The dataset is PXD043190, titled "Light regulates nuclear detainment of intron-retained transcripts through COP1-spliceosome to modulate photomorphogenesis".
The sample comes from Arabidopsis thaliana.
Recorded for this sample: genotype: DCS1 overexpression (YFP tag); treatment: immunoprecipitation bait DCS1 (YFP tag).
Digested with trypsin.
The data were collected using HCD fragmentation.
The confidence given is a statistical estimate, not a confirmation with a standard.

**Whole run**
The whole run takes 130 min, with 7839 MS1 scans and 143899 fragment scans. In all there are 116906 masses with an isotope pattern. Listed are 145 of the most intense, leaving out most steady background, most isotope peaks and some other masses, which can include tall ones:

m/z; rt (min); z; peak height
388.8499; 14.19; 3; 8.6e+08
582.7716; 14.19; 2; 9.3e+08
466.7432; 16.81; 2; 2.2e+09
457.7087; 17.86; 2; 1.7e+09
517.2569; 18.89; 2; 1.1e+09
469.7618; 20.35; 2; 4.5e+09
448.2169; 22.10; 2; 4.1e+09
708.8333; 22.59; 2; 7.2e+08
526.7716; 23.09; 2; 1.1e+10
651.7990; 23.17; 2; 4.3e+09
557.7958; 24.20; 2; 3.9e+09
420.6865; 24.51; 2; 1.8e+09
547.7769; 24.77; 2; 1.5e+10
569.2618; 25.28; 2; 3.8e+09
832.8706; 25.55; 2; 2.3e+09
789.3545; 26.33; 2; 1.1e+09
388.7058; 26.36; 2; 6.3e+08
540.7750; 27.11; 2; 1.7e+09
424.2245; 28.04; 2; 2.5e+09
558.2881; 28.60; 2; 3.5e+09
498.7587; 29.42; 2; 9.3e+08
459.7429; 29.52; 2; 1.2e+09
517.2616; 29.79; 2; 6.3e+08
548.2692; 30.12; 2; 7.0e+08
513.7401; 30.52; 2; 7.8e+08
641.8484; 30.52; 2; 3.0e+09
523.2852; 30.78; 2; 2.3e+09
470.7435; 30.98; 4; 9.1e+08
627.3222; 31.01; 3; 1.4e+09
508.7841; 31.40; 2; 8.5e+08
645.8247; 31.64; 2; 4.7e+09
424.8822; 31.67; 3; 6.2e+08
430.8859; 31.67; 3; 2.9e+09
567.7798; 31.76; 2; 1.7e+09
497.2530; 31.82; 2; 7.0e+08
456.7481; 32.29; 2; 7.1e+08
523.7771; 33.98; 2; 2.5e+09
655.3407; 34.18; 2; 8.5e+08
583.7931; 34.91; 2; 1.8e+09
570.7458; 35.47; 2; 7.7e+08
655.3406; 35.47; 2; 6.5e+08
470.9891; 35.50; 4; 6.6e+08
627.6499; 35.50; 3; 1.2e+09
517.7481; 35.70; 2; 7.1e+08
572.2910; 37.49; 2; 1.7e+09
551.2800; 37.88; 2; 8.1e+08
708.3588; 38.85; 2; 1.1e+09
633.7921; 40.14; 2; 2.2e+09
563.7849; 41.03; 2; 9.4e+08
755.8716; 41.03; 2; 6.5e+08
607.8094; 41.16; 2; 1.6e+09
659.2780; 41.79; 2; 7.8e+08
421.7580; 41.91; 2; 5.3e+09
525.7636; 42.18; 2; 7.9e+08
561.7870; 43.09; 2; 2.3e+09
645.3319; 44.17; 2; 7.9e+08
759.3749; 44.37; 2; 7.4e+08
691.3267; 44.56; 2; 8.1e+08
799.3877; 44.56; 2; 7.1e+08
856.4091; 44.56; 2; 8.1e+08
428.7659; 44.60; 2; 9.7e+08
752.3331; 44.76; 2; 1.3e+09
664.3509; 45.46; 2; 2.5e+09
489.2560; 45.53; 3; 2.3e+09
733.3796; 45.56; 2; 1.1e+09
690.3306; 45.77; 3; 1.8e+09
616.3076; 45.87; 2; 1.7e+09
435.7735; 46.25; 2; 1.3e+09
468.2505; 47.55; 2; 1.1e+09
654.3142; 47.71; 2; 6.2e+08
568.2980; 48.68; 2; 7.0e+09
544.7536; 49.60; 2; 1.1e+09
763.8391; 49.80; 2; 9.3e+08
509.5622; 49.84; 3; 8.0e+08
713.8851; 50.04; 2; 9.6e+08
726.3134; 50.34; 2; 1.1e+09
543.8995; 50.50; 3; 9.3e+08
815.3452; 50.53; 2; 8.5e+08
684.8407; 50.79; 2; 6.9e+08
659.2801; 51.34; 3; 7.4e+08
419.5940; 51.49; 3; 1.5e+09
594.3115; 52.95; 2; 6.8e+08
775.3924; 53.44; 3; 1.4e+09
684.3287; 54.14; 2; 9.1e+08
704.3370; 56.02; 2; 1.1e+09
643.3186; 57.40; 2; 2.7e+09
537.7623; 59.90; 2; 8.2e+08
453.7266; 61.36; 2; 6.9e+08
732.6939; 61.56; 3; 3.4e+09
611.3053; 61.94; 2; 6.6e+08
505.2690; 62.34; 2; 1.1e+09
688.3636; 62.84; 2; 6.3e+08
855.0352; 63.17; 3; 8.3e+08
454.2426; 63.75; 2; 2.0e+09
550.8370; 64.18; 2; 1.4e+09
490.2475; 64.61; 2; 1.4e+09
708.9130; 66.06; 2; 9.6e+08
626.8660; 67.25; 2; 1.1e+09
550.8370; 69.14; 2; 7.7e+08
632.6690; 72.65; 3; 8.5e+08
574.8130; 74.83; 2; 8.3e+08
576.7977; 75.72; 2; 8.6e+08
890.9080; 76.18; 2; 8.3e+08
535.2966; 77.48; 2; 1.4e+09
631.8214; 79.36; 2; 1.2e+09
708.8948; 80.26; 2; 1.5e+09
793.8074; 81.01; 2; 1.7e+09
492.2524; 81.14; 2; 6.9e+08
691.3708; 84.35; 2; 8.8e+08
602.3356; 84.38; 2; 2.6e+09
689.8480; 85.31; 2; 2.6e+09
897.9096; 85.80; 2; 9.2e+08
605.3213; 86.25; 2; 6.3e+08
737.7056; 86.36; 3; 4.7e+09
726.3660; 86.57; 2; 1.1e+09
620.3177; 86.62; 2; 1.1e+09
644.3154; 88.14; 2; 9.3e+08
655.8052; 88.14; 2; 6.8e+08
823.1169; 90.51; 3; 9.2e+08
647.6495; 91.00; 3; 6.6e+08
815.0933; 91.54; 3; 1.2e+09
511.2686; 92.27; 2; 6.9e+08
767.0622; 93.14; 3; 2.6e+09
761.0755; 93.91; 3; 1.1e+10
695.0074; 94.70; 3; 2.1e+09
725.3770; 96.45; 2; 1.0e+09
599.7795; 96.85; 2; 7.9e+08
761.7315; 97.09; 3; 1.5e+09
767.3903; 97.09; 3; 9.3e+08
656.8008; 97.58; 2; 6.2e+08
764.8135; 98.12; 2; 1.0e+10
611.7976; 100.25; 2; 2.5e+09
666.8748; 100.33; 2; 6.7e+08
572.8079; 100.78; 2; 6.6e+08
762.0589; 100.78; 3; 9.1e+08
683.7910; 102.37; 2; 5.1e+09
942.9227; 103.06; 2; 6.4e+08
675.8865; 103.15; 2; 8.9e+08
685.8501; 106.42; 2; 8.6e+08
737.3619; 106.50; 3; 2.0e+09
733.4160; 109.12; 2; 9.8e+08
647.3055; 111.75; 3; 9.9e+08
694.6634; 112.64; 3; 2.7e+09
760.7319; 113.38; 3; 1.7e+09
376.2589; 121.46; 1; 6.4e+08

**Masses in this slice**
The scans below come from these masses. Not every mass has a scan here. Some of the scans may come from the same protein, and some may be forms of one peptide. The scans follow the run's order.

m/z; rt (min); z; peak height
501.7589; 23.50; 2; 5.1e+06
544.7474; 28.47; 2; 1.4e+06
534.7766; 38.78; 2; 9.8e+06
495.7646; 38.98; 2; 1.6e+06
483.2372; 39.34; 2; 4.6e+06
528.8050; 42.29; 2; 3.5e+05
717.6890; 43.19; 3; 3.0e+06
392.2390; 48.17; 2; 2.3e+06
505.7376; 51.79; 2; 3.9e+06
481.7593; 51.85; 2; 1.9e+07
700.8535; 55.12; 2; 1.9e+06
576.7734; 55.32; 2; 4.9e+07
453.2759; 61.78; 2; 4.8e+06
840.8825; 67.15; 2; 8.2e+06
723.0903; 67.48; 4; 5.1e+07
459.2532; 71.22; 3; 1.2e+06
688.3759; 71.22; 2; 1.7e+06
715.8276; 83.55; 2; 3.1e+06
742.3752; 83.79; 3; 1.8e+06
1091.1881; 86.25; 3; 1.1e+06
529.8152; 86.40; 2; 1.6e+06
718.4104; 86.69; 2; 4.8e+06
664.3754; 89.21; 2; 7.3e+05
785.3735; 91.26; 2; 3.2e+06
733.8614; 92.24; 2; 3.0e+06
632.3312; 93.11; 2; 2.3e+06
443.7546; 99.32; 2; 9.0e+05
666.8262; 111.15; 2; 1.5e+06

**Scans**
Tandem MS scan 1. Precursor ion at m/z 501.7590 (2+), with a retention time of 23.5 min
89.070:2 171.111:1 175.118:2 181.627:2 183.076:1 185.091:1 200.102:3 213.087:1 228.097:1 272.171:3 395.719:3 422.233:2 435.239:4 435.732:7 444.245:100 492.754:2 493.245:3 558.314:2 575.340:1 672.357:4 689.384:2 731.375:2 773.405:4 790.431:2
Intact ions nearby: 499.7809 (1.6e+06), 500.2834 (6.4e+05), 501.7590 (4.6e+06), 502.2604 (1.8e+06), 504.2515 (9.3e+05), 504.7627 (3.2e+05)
Match: DPTNFRPR 0.99
From: ABC transporter E family member 2 (ABCE2, Q8LPJ4) (or a close relative)
Peaks accounted for: y1+ +R = 175.12, y2+ +P = 272.17, y4+ +FR = 575.34, y5+ +N = 689.38, y6+ +T = 790.43, y6++ = 395.72, y7++ +P = 444.25, b2+ +DP = 213.09, y4-NH3+ = 558.31, y5-NH3+ = 672.36, y6-NH3+ = 773.41, y7-H2O++ = 435.24, y7-NH3++ = 435.73, a2+ = 185.09, p-H2O++ = 492.75, p-NH3++ = 493.25

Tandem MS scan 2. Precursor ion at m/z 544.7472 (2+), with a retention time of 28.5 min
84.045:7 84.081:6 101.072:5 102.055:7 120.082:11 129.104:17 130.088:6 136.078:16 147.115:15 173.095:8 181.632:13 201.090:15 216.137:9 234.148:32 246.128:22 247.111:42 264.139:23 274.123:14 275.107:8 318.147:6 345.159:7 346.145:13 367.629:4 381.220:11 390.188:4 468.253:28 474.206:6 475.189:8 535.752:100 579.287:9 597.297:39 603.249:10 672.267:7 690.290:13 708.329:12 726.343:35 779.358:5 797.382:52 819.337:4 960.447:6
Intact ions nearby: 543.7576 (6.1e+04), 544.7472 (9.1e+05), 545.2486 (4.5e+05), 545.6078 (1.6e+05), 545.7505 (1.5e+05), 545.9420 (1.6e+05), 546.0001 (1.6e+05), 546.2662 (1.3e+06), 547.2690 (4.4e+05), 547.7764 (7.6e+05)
Match: QYAEESFSK 0.99
From: TPR3 (At1g04190, A0A178WLS7)
Peaks accounted for: y1+ +K = 147.12, y2+ +S = 234.15, y3+ +F = 381.22, y4+ +S = 468.25, y5+ +E = 597.30, y6+ +E = 726.34, y7+ +A = 797.38, y8+ +Y = 960.45, y1-H2O+ = 129.10, y1-NH3+ = 130.09, y2-H2O+ = 216.14, y5-H2O+ = 579.29, y6-H2O+ = 708.33, y7-H2O++ = 390.19, b2-H2O+ = 274.12, b2-NH3+ = 275.11, b3-H2O+ = 345.16, b3-NH3+ = 346.15, b4-H2O+ = 474.21, b4-NH3+ = 475.19, b5-H2O+ = 603.25, b6-H2O+ = 690.29, a1+ = 101.07, a2+ = 264.14, p-H2O++ = 535.75, int AE-CO = 173.10, int AE = 201.09, E-H2O immonium = 84.05, K-NH3 immonium = 84.08, E immonium = 102.06, F immonium = 120.08, Y immonium = 136.08

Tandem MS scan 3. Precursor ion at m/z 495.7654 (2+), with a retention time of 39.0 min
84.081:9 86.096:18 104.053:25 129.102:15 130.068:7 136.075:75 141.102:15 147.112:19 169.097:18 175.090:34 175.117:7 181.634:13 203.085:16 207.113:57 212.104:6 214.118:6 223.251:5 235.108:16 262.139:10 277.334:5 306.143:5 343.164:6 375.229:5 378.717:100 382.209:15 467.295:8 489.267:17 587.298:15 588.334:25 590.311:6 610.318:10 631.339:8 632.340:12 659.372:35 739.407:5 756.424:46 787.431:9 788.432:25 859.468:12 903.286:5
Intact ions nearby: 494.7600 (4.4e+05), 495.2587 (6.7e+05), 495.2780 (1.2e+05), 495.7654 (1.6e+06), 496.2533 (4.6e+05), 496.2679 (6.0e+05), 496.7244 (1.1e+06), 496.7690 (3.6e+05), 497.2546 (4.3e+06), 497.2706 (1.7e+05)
Match: YAPAVNIDK 0.99
From: TPR3 (At1g04190, A0A178WLS7)
Peaks accounted for: y1+ +K = 147.11, y2+ +D = 262.14, y3+ +I = 375.23, y4+ +N = 489.27, y5+ +V = 588.33, y6+ +A = 659.37, y7+ +P = 756.42, y7++ = 378.72, b2+ +YA = 235.11, y1-H2O+ = 129.10, y7-NH3+ = 739.41, a2+ = 207.11, int AP-CO = 141.10, int AP = 169.10, int VN = 214.12, int NID = 343.16, int PAVN = 382.21, int PAVNID = 610.32, K-NH3 immonium = 84.08, L/I immonium = 86.10, Y immonium = 136.08

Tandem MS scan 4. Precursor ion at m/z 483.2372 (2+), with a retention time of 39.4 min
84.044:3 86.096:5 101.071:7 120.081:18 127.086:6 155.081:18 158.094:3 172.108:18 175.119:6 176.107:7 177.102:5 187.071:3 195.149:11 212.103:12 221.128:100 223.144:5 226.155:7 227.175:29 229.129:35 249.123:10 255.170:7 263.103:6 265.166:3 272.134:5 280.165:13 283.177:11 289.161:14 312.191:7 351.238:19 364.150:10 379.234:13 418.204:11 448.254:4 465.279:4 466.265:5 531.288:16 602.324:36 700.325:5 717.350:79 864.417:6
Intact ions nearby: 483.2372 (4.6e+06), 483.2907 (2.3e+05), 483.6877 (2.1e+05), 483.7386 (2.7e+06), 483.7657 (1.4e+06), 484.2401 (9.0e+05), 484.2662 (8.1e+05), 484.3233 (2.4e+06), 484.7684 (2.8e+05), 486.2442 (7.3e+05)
Match: TFDALENR 0.99
From: UDP-glycosyltransferase 88A1 (UGT88A1, Q9LK73)
Peaks accounted for: y1+ +R = 175.12, y2+ +N = 289.16, y3+ +E = 418.20, y4+ +L = 531.29, y5+ +A = 602.32, y6+ +D = 717.35, y7+ +F = 864.42, b2+ +TF = 249.12, b3+ +D = 364.15, y1-NH3+ = 158.09, y2-NH3+ = 272.13, y6-NH3+ = 700.33, a2+ = 221.13, int DA = 187.07, int FD = 263.10, E-H2O immonium = 84.04, L/I immonium = 86.10, F immonium = 120.08

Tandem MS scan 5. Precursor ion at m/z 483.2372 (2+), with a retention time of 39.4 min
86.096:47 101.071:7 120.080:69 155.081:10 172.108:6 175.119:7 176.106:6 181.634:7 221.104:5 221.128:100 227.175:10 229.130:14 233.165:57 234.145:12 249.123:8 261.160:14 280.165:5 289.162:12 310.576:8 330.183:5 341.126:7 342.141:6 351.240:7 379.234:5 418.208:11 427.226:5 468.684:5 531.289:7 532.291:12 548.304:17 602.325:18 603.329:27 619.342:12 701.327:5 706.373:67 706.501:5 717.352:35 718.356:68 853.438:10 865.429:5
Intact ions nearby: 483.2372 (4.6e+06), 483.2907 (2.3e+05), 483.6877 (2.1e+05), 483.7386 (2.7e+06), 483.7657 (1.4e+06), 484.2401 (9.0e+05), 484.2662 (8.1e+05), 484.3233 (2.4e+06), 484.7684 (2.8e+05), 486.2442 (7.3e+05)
The same precursor as scan 4 and at about the same time. The peaks in common include scan 4's b2+, y1+, y2+, y3+, y4+, y5+ and y6+.
Match: TFDALENR 0.99
From: UDP-glycosyltransferase 88A1 (UGT88A1, Q9LK73)
Peaks accounted for: y1+ +R = 175.12, y2+ +N = 289.16, y3+ +E = 418.21, y4+ +L = 531.29, y5+ +A = 602.33, y6+ +D = 717.35, b2+ +TF = 249.12, a2+ = 221.13, L/I immonium = 86.10, F immonium = 120.08

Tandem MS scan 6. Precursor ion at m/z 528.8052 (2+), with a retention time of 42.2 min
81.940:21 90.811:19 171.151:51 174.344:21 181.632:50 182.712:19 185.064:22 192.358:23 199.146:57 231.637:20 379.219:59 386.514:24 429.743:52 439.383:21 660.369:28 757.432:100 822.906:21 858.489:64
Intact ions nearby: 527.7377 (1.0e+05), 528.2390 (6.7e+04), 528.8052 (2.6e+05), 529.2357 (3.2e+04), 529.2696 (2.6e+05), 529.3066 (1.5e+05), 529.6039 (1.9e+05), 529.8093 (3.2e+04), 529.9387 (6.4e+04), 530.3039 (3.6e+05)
Match: VVTPSEGIVR 0.90
From: Anaphase-promoting complex subunit 2 (APC2, Q8H1U5)
Peaks accounted for: y7+ = 757.43, y7++ = 379.22, y8++ +T = 429.74, b2+ +VV = 199.15, a2+ = 171.15

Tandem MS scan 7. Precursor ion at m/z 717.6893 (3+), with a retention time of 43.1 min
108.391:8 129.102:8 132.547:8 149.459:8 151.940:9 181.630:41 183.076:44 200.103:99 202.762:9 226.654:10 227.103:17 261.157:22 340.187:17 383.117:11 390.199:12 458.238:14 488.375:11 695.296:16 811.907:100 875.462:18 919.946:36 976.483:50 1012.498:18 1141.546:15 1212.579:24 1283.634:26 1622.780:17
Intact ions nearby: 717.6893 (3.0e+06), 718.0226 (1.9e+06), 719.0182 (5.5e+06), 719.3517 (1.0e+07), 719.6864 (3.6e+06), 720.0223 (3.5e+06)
Match: AQISEPELAAEHEEVKENK 0.99
From: Dehydrin COR47 (COR47, P31168)
Peaks accounted for: y2+ +NK = 261.16, y3+ +E = 390.20, y7+ = 875.46, y8+ +H = 1012.50, y9+ +E = 1141.55, y10+ +A = 1212.58, y11+ +A = 1283.63, y14+ +PEL = 1622.78, y14++ = 811.91, y16++ +SE = 919.95, y17++ +I = 976.48, b2+ +AQ = 200.10, y1-H2O+ = 129.10, b2-NH3+ = 183.08, int EP = 227.10, int PEL = 340.19

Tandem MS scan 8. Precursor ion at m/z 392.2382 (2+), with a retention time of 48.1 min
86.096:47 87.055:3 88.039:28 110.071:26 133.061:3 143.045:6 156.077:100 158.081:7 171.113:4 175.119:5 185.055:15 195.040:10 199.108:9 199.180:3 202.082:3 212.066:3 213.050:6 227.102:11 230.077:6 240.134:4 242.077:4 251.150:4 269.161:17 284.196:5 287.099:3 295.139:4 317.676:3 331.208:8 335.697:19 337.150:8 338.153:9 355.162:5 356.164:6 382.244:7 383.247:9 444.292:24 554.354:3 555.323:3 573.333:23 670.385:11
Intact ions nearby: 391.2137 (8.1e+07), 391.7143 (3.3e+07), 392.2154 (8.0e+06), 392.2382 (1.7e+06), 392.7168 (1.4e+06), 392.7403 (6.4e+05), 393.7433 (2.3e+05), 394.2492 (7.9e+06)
Match: LPEIGVR 0.99
From: Putative mitochondrial carrier protein (At2g35800, Q9SJ70)
Peaks accounted for: y1+ +R = 175.12, y3+ +GV = 331.21, y4+ +I = 444.29, y5+ +E = 573.33, y6+ +P = 670.39, y6++ = 335.70, y5-H2O+ = 555.32, L/I immonium = 86.10

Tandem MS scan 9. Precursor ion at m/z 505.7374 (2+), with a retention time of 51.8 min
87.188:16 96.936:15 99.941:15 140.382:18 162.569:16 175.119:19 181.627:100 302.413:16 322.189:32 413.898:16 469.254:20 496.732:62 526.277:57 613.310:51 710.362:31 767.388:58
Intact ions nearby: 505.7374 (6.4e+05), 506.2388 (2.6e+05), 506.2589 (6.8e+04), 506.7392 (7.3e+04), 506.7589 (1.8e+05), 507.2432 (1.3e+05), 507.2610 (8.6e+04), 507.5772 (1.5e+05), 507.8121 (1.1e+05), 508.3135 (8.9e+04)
Match: QDGPSGFFR 0.99
From: Putative mitochondrial carrier protein (At2g35800, Q9SJ70)
Peaks accounted for: y1+ +R = 175.12, y2+ +F = 322.19, y3+ +F = 469.25, y4+ +G = 526.28, y5+ +S = 613.31, y6+ +P = 710.36, y7+ +G = 767.39, p-H2O++ = 496.73

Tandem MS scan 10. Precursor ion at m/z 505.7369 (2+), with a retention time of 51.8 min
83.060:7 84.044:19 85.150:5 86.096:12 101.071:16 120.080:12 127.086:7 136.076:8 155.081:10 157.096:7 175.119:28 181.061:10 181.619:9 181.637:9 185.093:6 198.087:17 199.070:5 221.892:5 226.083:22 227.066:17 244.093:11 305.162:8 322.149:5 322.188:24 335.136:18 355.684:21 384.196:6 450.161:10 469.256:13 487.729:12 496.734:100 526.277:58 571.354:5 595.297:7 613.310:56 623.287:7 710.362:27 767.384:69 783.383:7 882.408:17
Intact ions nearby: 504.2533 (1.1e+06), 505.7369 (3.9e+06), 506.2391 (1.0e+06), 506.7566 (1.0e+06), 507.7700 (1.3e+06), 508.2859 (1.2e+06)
The same precursor as scan 9 and at about the same time. Shared peaks include that scan's y1+, y2+, y3+, y4+, y5+, y6+ and y7+.
Match: QDGPSGFFR 0.99
From: Putative mitochondrial carrier protein (At2g35800, Q9SJ70)
Peaks accounted for: y1+ +R = 175.12, y2+ +F = 322.19, y3+ +F = 469.26, y4+ +G = 526.28, y5+ +S = 613.31, y6+ +P = 710.36, y6++ = 355.68, y7+ +G = 767.38, y7++ = 384.20, y8+ +D = 882.41, b2+ +QD = 244.09, y2-NH3+ = 305.16, y5-H2O+ = 595.30, b2-H2O+ = 226.08, b2-NH3+ = 227.07, a1+ = 101.07, p-H2O++ = 496.73, int GP-CO = 127.09, int GP = 155.08, int PS-CO = 157.10, int PS = 185.09, Q-NH3 immonium = 84.04, F immonium = 120.08

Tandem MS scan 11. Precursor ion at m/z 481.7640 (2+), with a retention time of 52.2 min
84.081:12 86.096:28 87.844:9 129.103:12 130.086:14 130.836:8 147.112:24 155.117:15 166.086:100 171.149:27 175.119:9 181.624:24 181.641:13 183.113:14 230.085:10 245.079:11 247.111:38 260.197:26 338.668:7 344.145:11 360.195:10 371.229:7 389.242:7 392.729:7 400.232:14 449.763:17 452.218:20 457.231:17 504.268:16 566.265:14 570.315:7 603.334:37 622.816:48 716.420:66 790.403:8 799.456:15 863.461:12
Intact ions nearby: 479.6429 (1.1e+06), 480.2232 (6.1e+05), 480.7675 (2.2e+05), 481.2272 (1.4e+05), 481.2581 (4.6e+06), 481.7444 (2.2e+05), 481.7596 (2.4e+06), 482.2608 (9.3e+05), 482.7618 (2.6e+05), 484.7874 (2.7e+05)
Match: VM(+15.99)IVDEIK 0.99
From: UDP-glycosyltransferase 88A1 (UGT88A1, Q9LK73)
Peaks accounted for: y1+ +K = 147.11, y2+ +I = 260.20, y3+ +E = 389.24, y4+ +D = 504.27, y5+ +V = 603.33, y6+ +I = 716.42, y7+ +M(+15.99) = 863.46, b2+ +VM(+15.99) = 247.11, b3+ +I = 360.20, y1-H2O+ = 129.10, y1-NH3+ = 130.09, y3-H2O+ = 371.23, y7-CH4SO+ = 799.46, b2-CH4SO+ = 183.11, p-CH4SO++ = 449.76, int VDE = 344.15, int IVDE = 457.23, K-NH3 immonium = 84.08, L/I immonium = 86.10

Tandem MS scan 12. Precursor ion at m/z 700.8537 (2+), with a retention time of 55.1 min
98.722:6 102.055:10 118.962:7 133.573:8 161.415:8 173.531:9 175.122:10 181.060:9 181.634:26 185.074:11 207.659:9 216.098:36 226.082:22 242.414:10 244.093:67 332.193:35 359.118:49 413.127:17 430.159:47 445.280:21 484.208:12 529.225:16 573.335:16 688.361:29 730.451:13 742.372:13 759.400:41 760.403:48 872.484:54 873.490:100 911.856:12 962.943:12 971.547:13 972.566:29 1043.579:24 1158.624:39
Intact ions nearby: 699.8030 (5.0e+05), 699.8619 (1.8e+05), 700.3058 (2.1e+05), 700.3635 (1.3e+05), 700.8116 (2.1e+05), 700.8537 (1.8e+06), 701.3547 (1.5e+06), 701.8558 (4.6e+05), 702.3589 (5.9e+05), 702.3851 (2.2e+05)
Match: NEDAVLADQLGQK 0.99
From: Putative mitochondrial carrier protein (At2g35800, Q9SJ70)
Peaks accounted for: y3+ +GQK = 332.19, y4+ +L = 445.28, y5+ +Q = 573.34, y6+ +D = 688.36, y7+ +A = 759.40, y8+ +L = 872.48, y9+ +V = 971.55, b2+ +NE = 244.09, b3+ +D = 359.12, b4+ +A = 430.16, b5+ +V = 529.23, y7-NH3+ = 742.37, b2-H2O+ = 226.08, b4-NH3+ = 413.13, a2+ = 216.10, E immonium = 102.06

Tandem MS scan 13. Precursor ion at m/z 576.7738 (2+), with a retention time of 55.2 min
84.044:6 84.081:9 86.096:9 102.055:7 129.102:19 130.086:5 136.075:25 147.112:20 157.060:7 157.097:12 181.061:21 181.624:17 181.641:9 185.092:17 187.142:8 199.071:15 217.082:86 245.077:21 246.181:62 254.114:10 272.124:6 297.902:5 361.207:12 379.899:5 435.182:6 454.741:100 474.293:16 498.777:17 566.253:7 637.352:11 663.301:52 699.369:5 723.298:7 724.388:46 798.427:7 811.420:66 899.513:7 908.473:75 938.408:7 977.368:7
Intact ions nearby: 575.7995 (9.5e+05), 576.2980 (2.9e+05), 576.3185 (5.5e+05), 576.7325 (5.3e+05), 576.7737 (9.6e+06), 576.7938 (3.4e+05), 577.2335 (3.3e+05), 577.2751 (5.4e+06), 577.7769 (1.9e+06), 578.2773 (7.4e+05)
Match: DEPSSYLDVK 0.99
From: ABC transporter E family member 2 (ABCE2, Q8LPJ4)
Peaks accounted for: y1+ +K = 147.11, y2+ +V = 246.18, y3+ +D = 361.21, y4+ +L = 474.29, y5+ +Y = 637.35, y6+ +S = 724.39, y7+ +S = 811.42, y8+ +P = 908.47, y8++ = 454.74, b2+ +DE = 245.08, y1-H2O+ = 129.10, y1-NH3+ = 130.09, a2+ = 217.08, int PS-CO = 157.10, int PS = 185.09, int PSS-H2O = 254.11, int PSS = 272.12, int PSSYLD = 663.30, E-H2O immonium = 84.04, K-NH3 immonium = 84.08, L/I immonium = 86.10, E immonium = 102.06, Y immonium = 136.08

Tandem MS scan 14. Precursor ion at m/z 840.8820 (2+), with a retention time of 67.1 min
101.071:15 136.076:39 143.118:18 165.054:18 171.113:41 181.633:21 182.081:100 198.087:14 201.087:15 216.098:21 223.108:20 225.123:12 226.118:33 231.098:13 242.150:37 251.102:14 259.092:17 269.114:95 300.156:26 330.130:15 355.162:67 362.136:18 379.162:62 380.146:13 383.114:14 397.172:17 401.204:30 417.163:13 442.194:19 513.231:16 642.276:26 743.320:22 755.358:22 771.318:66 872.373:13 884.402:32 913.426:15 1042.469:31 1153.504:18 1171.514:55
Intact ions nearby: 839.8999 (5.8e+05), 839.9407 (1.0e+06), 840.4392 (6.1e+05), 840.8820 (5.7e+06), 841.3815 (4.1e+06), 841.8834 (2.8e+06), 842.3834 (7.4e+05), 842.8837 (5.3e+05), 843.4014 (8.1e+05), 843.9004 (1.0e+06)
Match: VAETPQESAEEIQSY 0.99
From: ABC transporter E family member 2 (ABCE2, Q8LPJ4)
Peaks accounted for: y1+ +Y = 182.08, y2+ +S = 269.11, y3+ +Q = 397.17, b2+ +VA = 171.11, b3+ +E = 300.16, b4+ +T = 401.20, b7+ +PQE = 755.36, b9+ +SA = 913.43, b10+ +E = 1042.47, b11+ +E = 1171.51, y2-H2O+ = 251.10, y3-H2O+ = 379.16, y3-NH3+ = 380.15, b11-H2O+ = 1153.50, a2+ = 143.12, int QS-H2O = 198.09, int AE = 201.09, int QS = 216.10, int PQ = 226.12, int ET = 231.10, int IQ = 242.15, int EE = 259.09, int AEE = 330.13, int PQE = 355.16, int ESAE = 417.16, int PQES = 442.19, int PQESA = 513.23, int PQESAE = 642.28, Q immonium = 101.07, Y immonium = 136.08

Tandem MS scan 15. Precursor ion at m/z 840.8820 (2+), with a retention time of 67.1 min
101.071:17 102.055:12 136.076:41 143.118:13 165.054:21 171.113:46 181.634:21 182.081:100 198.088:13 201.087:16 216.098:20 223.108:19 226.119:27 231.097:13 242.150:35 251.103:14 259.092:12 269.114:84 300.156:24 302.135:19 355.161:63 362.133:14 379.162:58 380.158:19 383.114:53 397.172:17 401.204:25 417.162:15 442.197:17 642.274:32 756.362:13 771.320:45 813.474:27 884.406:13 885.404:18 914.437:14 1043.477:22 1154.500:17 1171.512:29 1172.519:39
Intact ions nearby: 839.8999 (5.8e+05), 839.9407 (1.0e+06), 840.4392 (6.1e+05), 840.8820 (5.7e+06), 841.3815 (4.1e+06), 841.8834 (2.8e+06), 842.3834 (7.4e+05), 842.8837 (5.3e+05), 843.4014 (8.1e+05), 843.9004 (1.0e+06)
Same precursor as scan 14 and at about the same time. Recurring here: that scan's b2+, b3+, b4+, b11+, y1+, y2+ and y3+.
Match: VAETPQESAEEIQSY 0.99
From: ABC transporter E family member 2 (ABCE2, Q8LPJ4)
Peaks accounted for: y1+ +Y = 182.08, y2+ +S = 269.11, y3+ +Q = 397.17, b2+ +VA = 171.11, b3+ +E = 300.16, b4+ +T = 401.20, b11+ = 1171.51, y2-H2O+ = 251.10, y3-H2O+ = 379.16, a2+ = 143.12, int QS-H2O = 198.09, int AE = 201.09, int QS = 216.10, int PQ = 226.12, int ET = 231.10, int IQ = 242.15, int EE = 259.09, int AET = 302.14, int PQE = 355.16, int ESAE = 417.16, int PQES = 442.20, int PQESAE = 642.27, Q immonium = 101.07, E immonium = 102.06, Y immonium = 136.08, b11+ isotope = 1172.52

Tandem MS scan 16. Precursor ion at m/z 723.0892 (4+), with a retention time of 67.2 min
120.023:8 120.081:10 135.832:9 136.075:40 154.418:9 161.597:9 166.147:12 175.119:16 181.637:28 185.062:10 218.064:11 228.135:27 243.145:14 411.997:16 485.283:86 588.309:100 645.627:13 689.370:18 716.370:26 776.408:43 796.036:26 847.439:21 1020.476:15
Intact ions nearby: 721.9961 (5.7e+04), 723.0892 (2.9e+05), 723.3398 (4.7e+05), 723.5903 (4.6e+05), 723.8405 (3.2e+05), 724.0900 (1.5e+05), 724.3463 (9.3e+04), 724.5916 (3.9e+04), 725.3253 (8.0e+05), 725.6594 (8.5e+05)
Match: unknown

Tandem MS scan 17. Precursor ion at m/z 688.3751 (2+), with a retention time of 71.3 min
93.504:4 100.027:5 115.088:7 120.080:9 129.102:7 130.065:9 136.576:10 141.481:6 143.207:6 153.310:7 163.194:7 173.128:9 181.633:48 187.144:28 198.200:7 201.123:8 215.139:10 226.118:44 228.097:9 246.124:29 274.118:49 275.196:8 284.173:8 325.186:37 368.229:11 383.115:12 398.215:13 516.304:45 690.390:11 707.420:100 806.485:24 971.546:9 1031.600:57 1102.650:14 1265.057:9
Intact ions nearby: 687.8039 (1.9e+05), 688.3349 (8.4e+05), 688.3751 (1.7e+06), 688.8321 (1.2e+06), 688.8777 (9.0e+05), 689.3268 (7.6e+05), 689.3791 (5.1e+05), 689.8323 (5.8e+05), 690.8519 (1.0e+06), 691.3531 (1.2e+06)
Match: SWAPQVPVLNHK 0.99
From: UDP-glycosyltransferase 88A1 (UGT88A1, Q9LK73)
Peaks accounted for: y2+ +HK = 284.17, y3+ +N = 398.22, y6+ +PVL = 707.42, y7+ +V = 806.49, y9+ +PQ = 1031.60, y9++ = 516.30, b2+ +SW = 274.12, y1-H2O+ = 129.10, y6-NH3+ = 690.39, a2+ = 246.12, int PQ = 226.12, int PQV = 325.19

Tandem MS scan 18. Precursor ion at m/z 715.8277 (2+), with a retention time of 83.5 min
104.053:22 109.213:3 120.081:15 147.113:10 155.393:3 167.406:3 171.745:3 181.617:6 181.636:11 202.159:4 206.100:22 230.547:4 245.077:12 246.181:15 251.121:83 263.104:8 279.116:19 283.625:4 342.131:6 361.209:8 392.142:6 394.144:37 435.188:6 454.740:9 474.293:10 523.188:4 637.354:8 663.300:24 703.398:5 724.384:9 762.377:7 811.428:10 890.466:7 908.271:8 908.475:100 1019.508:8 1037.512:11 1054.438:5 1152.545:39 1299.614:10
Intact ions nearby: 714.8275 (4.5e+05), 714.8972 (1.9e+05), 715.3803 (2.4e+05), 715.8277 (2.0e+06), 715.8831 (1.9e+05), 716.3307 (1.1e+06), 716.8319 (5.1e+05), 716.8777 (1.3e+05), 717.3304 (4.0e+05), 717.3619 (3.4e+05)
Relative to scan 13, this peptide measures about 278.11 Da heavier. Recurring here: scan 13's y2+, y3+, y4+, y5+, y6+, y7+, y8+ and y8++. Shifted by that mass: that scan's b2+ to 523.19 (b4+ here).
Match: MFDEPSSYLDVK 0.99
From: ABC transporter E family member 2 (ABCE2, Q8LPJ4)
Peaks accounted for: y1+ +K = 147.11, y2+ +V = 246.18, y3+ +D = 361.21, y4+ +L = 474.29, y5+ +Y = 637.35, y6+ +S = 724.38, y7+ +S = 811.43, y8+ +P = 908.48, y8++ = 454.74, y9+ +E = 1037.51, y10+ +D = 1152.55, y11+ +F = 1299.61, b2+ +MF = 279.12, b3+ +D = 394.14, b4+ +E = 523.19, y8-H2O+ = 890.47, y9-H2O+ = 1019.51, a2+ = 251.12, int DE = 245.08, int FD = 263.10, int DEP = 342.13, int FDE = 392.14, int PSSY = 435.19, int PSSYLD = 663.30, M immonium = 104.05, F immonium = 120.08

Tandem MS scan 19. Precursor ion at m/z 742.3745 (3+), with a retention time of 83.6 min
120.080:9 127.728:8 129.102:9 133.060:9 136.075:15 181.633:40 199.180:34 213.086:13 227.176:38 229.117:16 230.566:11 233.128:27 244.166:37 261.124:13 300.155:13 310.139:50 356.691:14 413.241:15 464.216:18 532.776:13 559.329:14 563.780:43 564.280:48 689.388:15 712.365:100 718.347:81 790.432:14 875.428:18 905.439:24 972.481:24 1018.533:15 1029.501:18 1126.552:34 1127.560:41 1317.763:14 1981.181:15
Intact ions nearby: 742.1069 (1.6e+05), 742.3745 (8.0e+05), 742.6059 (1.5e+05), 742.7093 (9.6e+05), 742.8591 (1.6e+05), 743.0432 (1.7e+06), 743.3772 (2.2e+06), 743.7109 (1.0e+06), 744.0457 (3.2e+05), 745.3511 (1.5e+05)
Match: LIVEAYTPPDPGPYPQDQPK 0.90
From: EMB2765 (AXX17_At2g35650, A0A178VV92)
Peaks accounted for: y2+ +PK = 244.17, y6+ = 712.37, y7+ +Y = 875.43, y8+ +P = 972.48, y9+ +G = 1029.50, y10+ +P = 1126.55, y10++ = 563.78, y13++ +PPD = 718.35, b2+ +LI = 227.18, b6+ = 689.39, b7+ +T = 790.43, y1-H2O+ = 129.10, a2+ = 199.18, int PD = 213.09, int VE = 229.12, int PY-CO = 233.13, int PY = 261.12, int VEA = 300.16, int PPD = 310.14, int IVEA = 413.24, int PPDPG = 464.22, Y immonium = 136.08, y10++ isotope = 564.28, y10+ isotope = 1127.56

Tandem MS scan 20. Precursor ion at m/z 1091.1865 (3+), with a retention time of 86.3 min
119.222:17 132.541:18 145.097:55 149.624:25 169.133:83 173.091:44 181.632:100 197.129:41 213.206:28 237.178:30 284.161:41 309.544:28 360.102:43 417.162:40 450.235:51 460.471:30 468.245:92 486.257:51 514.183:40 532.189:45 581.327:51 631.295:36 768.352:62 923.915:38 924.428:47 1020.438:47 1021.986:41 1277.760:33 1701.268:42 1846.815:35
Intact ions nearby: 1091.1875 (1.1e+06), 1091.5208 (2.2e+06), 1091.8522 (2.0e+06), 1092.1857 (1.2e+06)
Match: TAEDDVPVSTTIPVPVSESVVEHDHPEEEK 0.90
From: Dehydrin COR47 (COR47, P31168)
Peaks accounted for: y5+ = 631.30, y6+ +H = 768.35, y8+ +HD = 1020.44, y16+ = 1846.82, y16++ = 923.92, y18++ +PV = 1021.99, b2+ +TA = 173.09, b4+ +ED = 417.16, b5+ +D = 532.19, b5-H2O+ = 514.18, a2+ = 145.10, int PVS = 284.16, int EDD = 360.10, int PVSTT = 486.26

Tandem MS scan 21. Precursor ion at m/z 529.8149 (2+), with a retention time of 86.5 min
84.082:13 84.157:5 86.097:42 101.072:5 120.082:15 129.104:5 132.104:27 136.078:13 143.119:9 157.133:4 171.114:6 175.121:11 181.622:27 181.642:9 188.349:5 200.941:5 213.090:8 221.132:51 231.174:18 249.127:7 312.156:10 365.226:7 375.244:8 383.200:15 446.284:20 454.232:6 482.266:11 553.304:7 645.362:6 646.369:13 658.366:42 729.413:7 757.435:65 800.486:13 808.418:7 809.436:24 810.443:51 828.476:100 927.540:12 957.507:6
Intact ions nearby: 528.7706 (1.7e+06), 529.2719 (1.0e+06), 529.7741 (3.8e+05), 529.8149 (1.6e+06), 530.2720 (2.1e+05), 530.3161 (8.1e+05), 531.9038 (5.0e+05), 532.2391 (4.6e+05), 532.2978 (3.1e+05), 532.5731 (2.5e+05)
Match: KFVAPDVAVL 0.99
From: Protein disulfide-isomerase 5-2 (PDIL5-2, Q94F09)
Peaks accounted for: y1+ +L = 132.10, y2+ +V = 231.17, b3+ +KFV = 375.24, b4+ +A = 446.28, b6+ +PD = 658.37, b7+ +V = 757.44, b8+ +A = 828.48, b9+ +V = 927.54, int VA-CO = 143.12, int VA = 171.11, int PD = 213.09, int VAPD = 383.20, int PDVAV = 482.27, K-NH3 immonium = 84.08, L/I immonium = 86.10, F immonium = 120.08

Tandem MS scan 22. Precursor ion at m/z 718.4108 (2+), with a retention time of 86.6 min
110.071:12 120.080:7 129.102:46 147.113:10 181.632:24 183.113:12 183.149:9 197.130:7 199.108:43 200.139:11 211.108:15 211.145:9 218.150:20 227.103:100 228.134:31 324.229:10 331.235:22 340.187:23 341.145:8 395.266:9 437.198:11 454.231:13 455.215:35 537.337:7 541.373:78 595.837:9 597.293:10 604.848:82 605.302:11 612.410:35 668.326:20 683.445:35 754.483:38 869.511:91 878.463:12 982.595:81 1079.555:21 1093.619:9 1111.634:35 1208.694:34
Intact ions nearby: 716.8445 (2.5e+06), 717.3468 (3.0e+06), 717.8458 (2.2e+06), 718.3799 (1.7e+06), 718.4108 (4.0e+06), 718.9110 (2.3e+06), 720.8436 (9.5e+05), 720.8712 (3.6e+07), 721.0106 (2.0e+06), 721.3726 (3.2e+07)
Match: LNPELDAAAPILAK 0.99
From: Protein disulfide-isomerase 5-2 (PDIL5-2, Q94F09)
Peaks accounted for: y1+ +K = 147.11, y2+ +A = 218.15, y3+ +L = 331.24, y5+ +PI = 541.37, y6+ +A = 612.41, y7+ +A = 683.45, y8+ +A = 754.48, y9+ +D = 869.51, y10+ +L = 982.60, y11+ +E = 1111.63, y12+ +P = 1208.69, y12++ = 604.85, b2+ +LN = 228.13, b4+ +PE = 454.23, y1-H2O+ = 129.10, y11-H2O+ = 1093.62, b2-NH3+ = 211.11, a2+ = 200.14, int PI-CO = 183.15, int PE-CO = 199.11, int PI = 211.15, int PE = 227.10, int PIL = 324.23, int PEL = 340.19, int NPE = 341.15, int APIL = 395.27, int PELD = 455.22, int PELDAA = 597.29

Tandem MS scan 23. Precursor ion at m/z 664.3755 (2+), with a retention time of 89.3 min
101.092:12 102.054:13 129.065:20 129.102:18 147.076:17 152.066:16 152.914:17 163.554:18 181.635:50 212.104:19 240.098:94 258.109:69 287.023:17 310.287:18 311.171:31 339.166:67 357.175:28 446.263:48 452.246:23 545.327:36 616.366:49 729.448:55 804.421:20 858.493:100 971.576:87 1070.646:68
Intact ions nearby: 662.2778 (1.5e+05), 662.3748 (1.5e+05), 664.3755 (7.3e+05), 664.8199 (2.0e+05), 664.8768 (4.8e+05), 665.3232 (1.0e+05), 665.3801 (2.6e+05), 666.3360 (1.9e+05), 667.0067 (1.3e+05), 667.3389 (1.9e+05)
Match: EQVIEIAVGLEK 0.99
From: UDP-glycosyltransferase 88A1 (UGT88A1, Q9LK73)
Peaks accounted for: y4+ = 446.26, y5+ +V = 545.33, y6+ +A = 616.37, y7+ +I = 729.45, y8+ +E = 858.49, y9+ +I = 971.58, y10+ +V = 1070.65, b2+ +EQ = 258.11, b3+ +V = 357.18, y1-H2O+ = 129.10, b2-H2O+ = 240.10, b3-H2O+ = 339.17, b4-H2O+ = 452.25, a1+ = 102.05

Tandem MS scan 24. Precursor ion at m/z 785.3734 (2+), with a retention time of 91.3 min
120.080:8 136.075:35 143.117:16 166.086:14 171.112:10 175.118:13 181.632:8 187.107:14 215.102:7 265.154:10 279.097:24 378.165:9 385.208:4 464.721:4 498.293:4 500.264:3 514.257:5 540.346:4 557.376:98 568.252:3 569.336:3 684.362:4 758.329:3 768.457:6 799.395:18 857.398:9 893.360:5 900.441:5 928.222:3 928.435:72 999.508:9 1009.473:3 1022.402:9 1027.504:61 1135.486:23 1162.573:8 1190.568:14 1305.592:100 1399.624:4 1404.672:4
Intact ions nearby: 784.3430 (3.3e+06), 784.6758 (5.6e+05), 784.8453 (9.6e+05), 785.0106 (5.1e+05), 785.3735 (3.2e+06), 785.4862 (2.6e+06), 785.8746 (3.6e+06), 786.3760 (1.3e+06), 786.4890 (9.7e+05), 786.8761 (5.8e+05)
Match: AVLERDDEVYDVF 0.99
From: UDP-glycosyltransferase 88A1 (UGT88A1, Q9LK73)
Peaks accounted for: y1+ +F = 166.09, y2+ +V = 265.15, y11+ = 1399.62, b2+ +AV = 171.11, b5+ +LER = 569.34, b6+ +D = 684.36, b7+ +D = 799.40, b8+ +E = 928.44, b8++ = 464.72, b9+ +V = 1027.50, b9++ = 514.26, b10+ +Y = 1190.57, b11+ +D = 1305.59, b12+ +V = 1404.67, a2+ = 143.12, a8+ = 900.44, a9+ = 999.51, a10+ = 1162.57, int DV-CO = 187.11, int DV = 215.10, int YD = 279.10, int VYD = 378.17, F immonium = 120.08, Y immonium = 136.08

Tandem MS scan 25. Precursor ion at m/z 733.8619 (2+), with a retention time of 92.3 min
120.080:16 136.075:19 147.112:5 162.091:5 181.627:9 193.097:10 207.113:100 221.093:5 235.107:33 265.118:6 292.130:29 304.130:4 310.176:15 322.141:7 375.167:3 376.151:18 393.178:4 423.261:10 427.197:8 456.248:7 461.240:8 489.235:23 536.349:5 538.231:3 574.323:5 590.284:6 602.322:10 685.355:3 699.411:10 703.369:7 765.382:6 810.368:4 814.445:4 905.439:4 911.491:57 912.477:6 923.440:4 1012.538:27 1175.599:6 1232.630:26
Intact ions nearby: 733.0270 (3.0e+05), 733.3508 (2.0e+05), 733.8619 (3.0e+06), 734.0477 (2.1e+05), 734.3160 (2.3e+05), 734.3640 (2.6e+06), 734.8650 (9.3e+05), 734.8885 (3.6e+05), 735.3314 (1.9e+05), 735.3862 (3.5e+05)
Match: SFGYTPDYLIYK 0.99
From: ABC transporter F family member 1 (ABCF1, Q9FJH6)
Peaks accounted for: y1+ +K = 147.11, y2+ +Y = 310.18, y3+ +I = 423.26, y4+ +L = 536.35, y5+ +Y = 699.41, y6+ +D = 814.45, y7+ +P = 911.49, y7++ = 456.25, y8+ +T = 1012.54, y9+ +Y = 1175.60, y10+ +G = 1232.63, b2+ +SF = 235.11, b3+ +G = 292.13, b5-H2O+ = 538.23, a2+ = 207.11, int GY-CO = 193.10, int GY = 221.09, int YT = 265.12, int GYT-H2O = 304.13, int GYT = 322.14, int PDY = 376.15, int PDYL = 489.24, int PDYLI = 602.32, int PDYLIY = 765.38, F immonium = 120.08, Y immonium = 136.08

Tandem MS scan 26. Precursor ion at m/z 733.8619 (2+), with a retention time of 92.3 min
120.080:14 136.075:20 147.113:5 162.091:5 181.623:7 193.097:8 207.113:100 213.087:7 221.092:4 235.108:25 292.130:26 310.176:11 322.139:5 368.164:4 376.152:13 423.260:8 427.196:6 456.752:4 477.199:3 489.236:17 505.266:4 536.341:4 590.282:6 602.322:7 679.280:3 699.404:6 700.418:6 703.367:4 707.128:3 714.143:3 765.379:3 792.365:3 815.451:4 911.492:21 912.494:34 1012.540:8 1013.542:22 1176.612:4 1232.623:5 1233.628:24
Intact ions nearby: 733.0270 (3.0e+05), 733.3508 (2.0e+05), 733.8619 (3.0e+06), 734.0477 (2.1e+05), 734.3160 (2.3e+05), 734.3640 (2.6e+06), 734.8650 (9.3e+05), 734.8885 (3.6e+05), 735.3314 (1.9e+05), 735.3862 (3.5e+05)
Same precursor as scan 25 and at about the same time. Recurring here: scan 25's y1+, y2+, y3+, y4+, y5+, y7+, y8+ and y10+.
Match: SFGYTPDYLIYK 0.99
From: ABC transporter F family member 1 (ABCF1, Q9FJH6)
Peaks accounted for: y1+ +K = 147.11, y2+ +Y = 310.18, y3+ +I = 423.26, y4+ +L = 536.34, y5+ +Y = 699.40, y7+ +PD = 911.49, y8+ +T = 1012.54, y10+ +GY = 1232.62, b2+ +SF = 235.11, b3+ +G = 292.13, a2+ = 207.11, int GY-CO = 193.10, int PD = 213.09, int GY = 221.09, int GYT = 322.14, int PDY = 376.15, int YTPD = 477.20, int PDYL = 489.24, int DYLI = 505.27, int PDYLI = 602.32, int PDYLIY = 765.38, F immonium = 120.08, Y immonium = 136.08

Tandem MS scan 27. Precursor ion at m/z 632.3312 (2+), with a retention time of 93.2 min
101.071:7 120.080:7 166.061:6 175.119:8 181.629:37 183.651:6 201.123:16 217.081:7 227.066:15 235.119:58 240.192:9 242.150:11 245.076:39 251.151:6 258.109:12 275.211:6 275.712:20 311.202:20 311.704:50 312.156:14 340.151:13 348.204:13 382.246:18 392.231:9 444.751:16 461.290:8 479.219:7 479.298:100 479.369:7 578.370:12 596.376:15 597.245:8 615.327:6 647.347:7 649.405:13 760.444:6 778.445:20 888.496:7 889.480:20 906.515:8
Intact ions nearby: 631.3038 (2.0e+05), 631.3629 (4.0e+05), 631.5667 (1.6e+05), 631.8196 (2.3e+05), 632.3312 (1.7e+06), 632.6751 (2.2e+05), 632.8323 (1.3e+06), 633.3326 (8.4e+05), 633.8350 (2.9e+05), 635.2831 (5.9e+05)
Match: EDIQEAVPHLL 0.99
From: EMB2765 (AXX17_At2g35650, A0A178VV92)
Peaks accounted for: y3+ +HLL = 382.25, y4+ +P = 479.30, y5+ +V = 578.37, y6+ +A = 649.41, y7+ +E = 778.45, y8+ +Q = 906.52, b2+ +ED = 245.08, y4-H2O+ = 461.29, y7-H2O+ = 760.44, y8-H2O+ = 888.50, y8-NH3+ = 889.48, y8-H2O++ = 444.75, b2-H2O+ = 227.07, b3-H2O+ = 340.15, b5-H2O+ = 597.25, a2+ = 217.08, int PH = 235.12, int IQ = 242.15, int HL = 251.15, int QE = 258.11, int PHL = 348.20, Q immonium = 101.07

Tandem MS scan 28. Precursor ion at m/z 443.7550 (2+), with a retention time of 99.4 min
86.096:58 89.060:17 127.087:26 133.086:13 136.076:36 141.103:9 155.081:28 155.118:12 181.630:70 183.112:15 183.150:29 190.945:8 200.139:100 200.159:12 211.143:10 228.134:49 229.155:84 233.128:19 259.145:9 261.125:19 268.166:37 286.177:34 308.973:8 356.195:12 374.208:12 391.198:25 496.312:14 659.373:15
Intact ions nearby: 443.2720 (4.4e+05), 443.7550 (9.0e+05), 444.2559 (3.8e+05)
Match: NIYPIGPL 0.95
From: UDP-glycosyltransferase 88A1 (UGT88A1, Q9LK73)
Peaks accounted for: y2+ +PL = 229.16, y3+ +G = 286.18, y5+ +PI = 496.31, y6+ +Y = 659.37, b2+ +NI = 228.13, b3+ +Y = 391.20, y2-H2O+ = 211.14, y3-H2O+ = 268.17, a2+ = 200.14, int GP-CO = 127.09, int GP = 155.08, int YP-CO = 233.13, int YP = 261.13, int IYP = 374.21, L/I immonium = 86.10, Y immonium = 136.08

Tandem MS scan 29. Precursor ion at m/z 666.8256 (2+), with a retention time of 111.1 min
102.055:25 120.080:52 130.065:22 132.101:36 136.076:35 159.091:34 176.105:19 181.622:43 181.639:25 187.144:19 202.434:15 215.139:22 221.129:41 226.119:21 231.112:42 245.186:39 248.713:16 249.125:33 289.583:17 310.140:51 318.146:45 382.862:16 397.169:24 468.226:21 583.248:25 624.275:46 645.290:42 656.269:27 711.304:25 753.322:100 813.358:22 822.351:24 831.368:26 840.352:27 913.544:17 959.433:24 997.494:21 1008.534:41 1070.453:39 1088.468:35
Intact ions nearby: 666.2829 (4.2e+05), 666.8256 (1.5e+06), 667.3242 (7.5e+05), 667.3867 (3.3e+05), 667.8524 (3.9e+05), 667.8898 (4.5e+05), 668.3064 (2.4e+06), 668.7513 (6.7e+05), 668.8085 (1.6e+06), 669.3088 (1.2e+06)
Match: FTSPPDWQEIL 0.99
From: ABC transporter E family member 2 (ABCE2, Q8LPJ4)
Peaks accounted for: y1+ +L = 132.10, y2+ +I = 245.19, y8+ = 997.49, b2+ +FT = 249.13, b6+ = 645.29, b7+ +W = 831.37, b8+ +Q = 959.43, b9+ +E = 1088.47, b2-H2O+ = 231.11, b3-H2O+ = 318.15, b7-H2O+ = 813.36, b9-H2O+ = 1070.45, a2+ = 221.13, int PPD = 310.14, int PPDWQ = 624.28, int PDWQE = 656.27, int PPDWQE = 753.32, E immonium = 102.06, F immonium = 120.08, W immonium = 159.09

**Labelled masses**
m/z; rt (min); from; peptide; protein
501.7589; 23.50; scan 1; DPTNFRPR; ABCE2 (or a close relative)
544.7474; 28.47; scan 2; QYAEESFSK; TPR3 (A0A178WLS7)
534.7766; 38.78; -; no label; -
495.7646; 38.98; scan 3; YAPAVNIDK; TPR3 (A0A178WLS7)
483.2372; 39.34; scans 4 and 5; TFDALENR; UGT88A1
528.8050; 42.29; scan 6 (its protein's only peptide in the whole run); VVTPSEGIVR; APC2 (rests on one peptide)
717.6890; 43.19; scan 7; AQISEPELAAEHEEVKENK; COR47
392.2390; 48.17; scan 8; LPEIGVR; Putative mitochondrial carrier protein (Q9SJ70)
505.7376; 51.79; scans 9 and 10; QDGPSGFFR; Putative mitochondrial carrier protein (Q9SJ70)
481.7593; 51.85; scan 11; VM(+15.99)IVDEIK; UGT88A1
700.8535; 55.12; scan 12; NEDAVLADQLGQK; Putative mitochondrial carrier protein (Q9SJ70)
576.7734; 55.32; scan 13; DEPSSYLDVK; ABCE2
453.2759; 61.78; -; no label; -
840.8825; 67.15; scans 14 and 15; VAETPQESAEEIQSY; ABCE2
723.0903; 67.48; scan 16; no label; -
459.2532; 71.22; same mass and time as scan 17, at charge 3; SWAPQVPVLNHK; UGT88A1
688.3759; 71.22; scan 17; SWAPQVPVLNHK; UGT88A1
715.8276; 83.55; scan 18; MFDEPSSYLDVK; ABCE2
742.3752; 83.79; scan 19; LIVEAYTPPDPGPYPQDQPK; EMB2765 (A0A178VV92)
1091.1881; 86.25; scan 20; TAEDDVPVSTTIPVPVSESVVEHDHPEEEK; COR47
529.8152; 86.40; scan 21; KFVAPDVAVL; PDIL5-2
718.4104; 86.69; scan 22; LNPELDAAAPILAK; PDIL5-2
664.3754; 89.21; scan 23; EQVIEIAVGLEK; UGT88A1
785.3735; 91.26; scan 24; AVLERDDEVYDVF; UGT88A1
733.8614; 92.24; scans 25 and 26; SFGYTPDYLIYK; ABCF1
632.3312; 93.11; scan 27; EDIQEAVPHLL; EMB2765 (A0A178VV92)
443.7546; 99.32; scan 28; NIYPIGPL; UGT88A1
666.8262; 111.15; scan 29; FTSPPDWQEIL; ABCE2

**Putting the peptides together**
- Scans 1, 13, 14, 15, 18 and 29: 5 peptides of ABC transporter E family member 2 (ABCE2, Q8LPJ4). These scans cover residues 134-144, 239-250, 333-347 and 575-582 of its 605 residues. 1 of the peptides could also come from a close relative.
- Scans 2 and 3: 2 peptides of TPR3 (At1g04190, A0A178WLS7). These scans cover residues 211-219 and 236-244 of its 328 residues.
- Scans 4, 5, 11, 17, 23, 24 and 28: 6 peptides of UDP-glycosyltransferase 88A1 (UGT88A1, Q9LK73). These scans cover residues 187-199, 216-223, 236-243, 286-297, 340-351 and 389-396 of its 462 residues.
- Scans 7 and 20: 2 peptides of Dehydrin COR47 (COR47, P31168). These scans cover residues 61-79 and 154-183 of its 265 residues.
- Scans 8, 9, 10 and 12: 3 peptides of Putative mitochondrial carrier protein (At2g35800, Q9SJ70). These scans cover residues 583-589, 697-705 and 829-841 of its 844 residues.
- Scans 19 and 27: 2 peptides of EMB2765 (AXX17_At2g35650, A0A178VV92). These scans cover residues 528-538 and 841-860 of its 1509 residues.
- Scans 21 and 22: 2 peptides of Protein disulfide-isomerase 5-2 (PDIL5-2, Q94F09). These scans cover residues 67-80 and 136-145 of its 440 residues.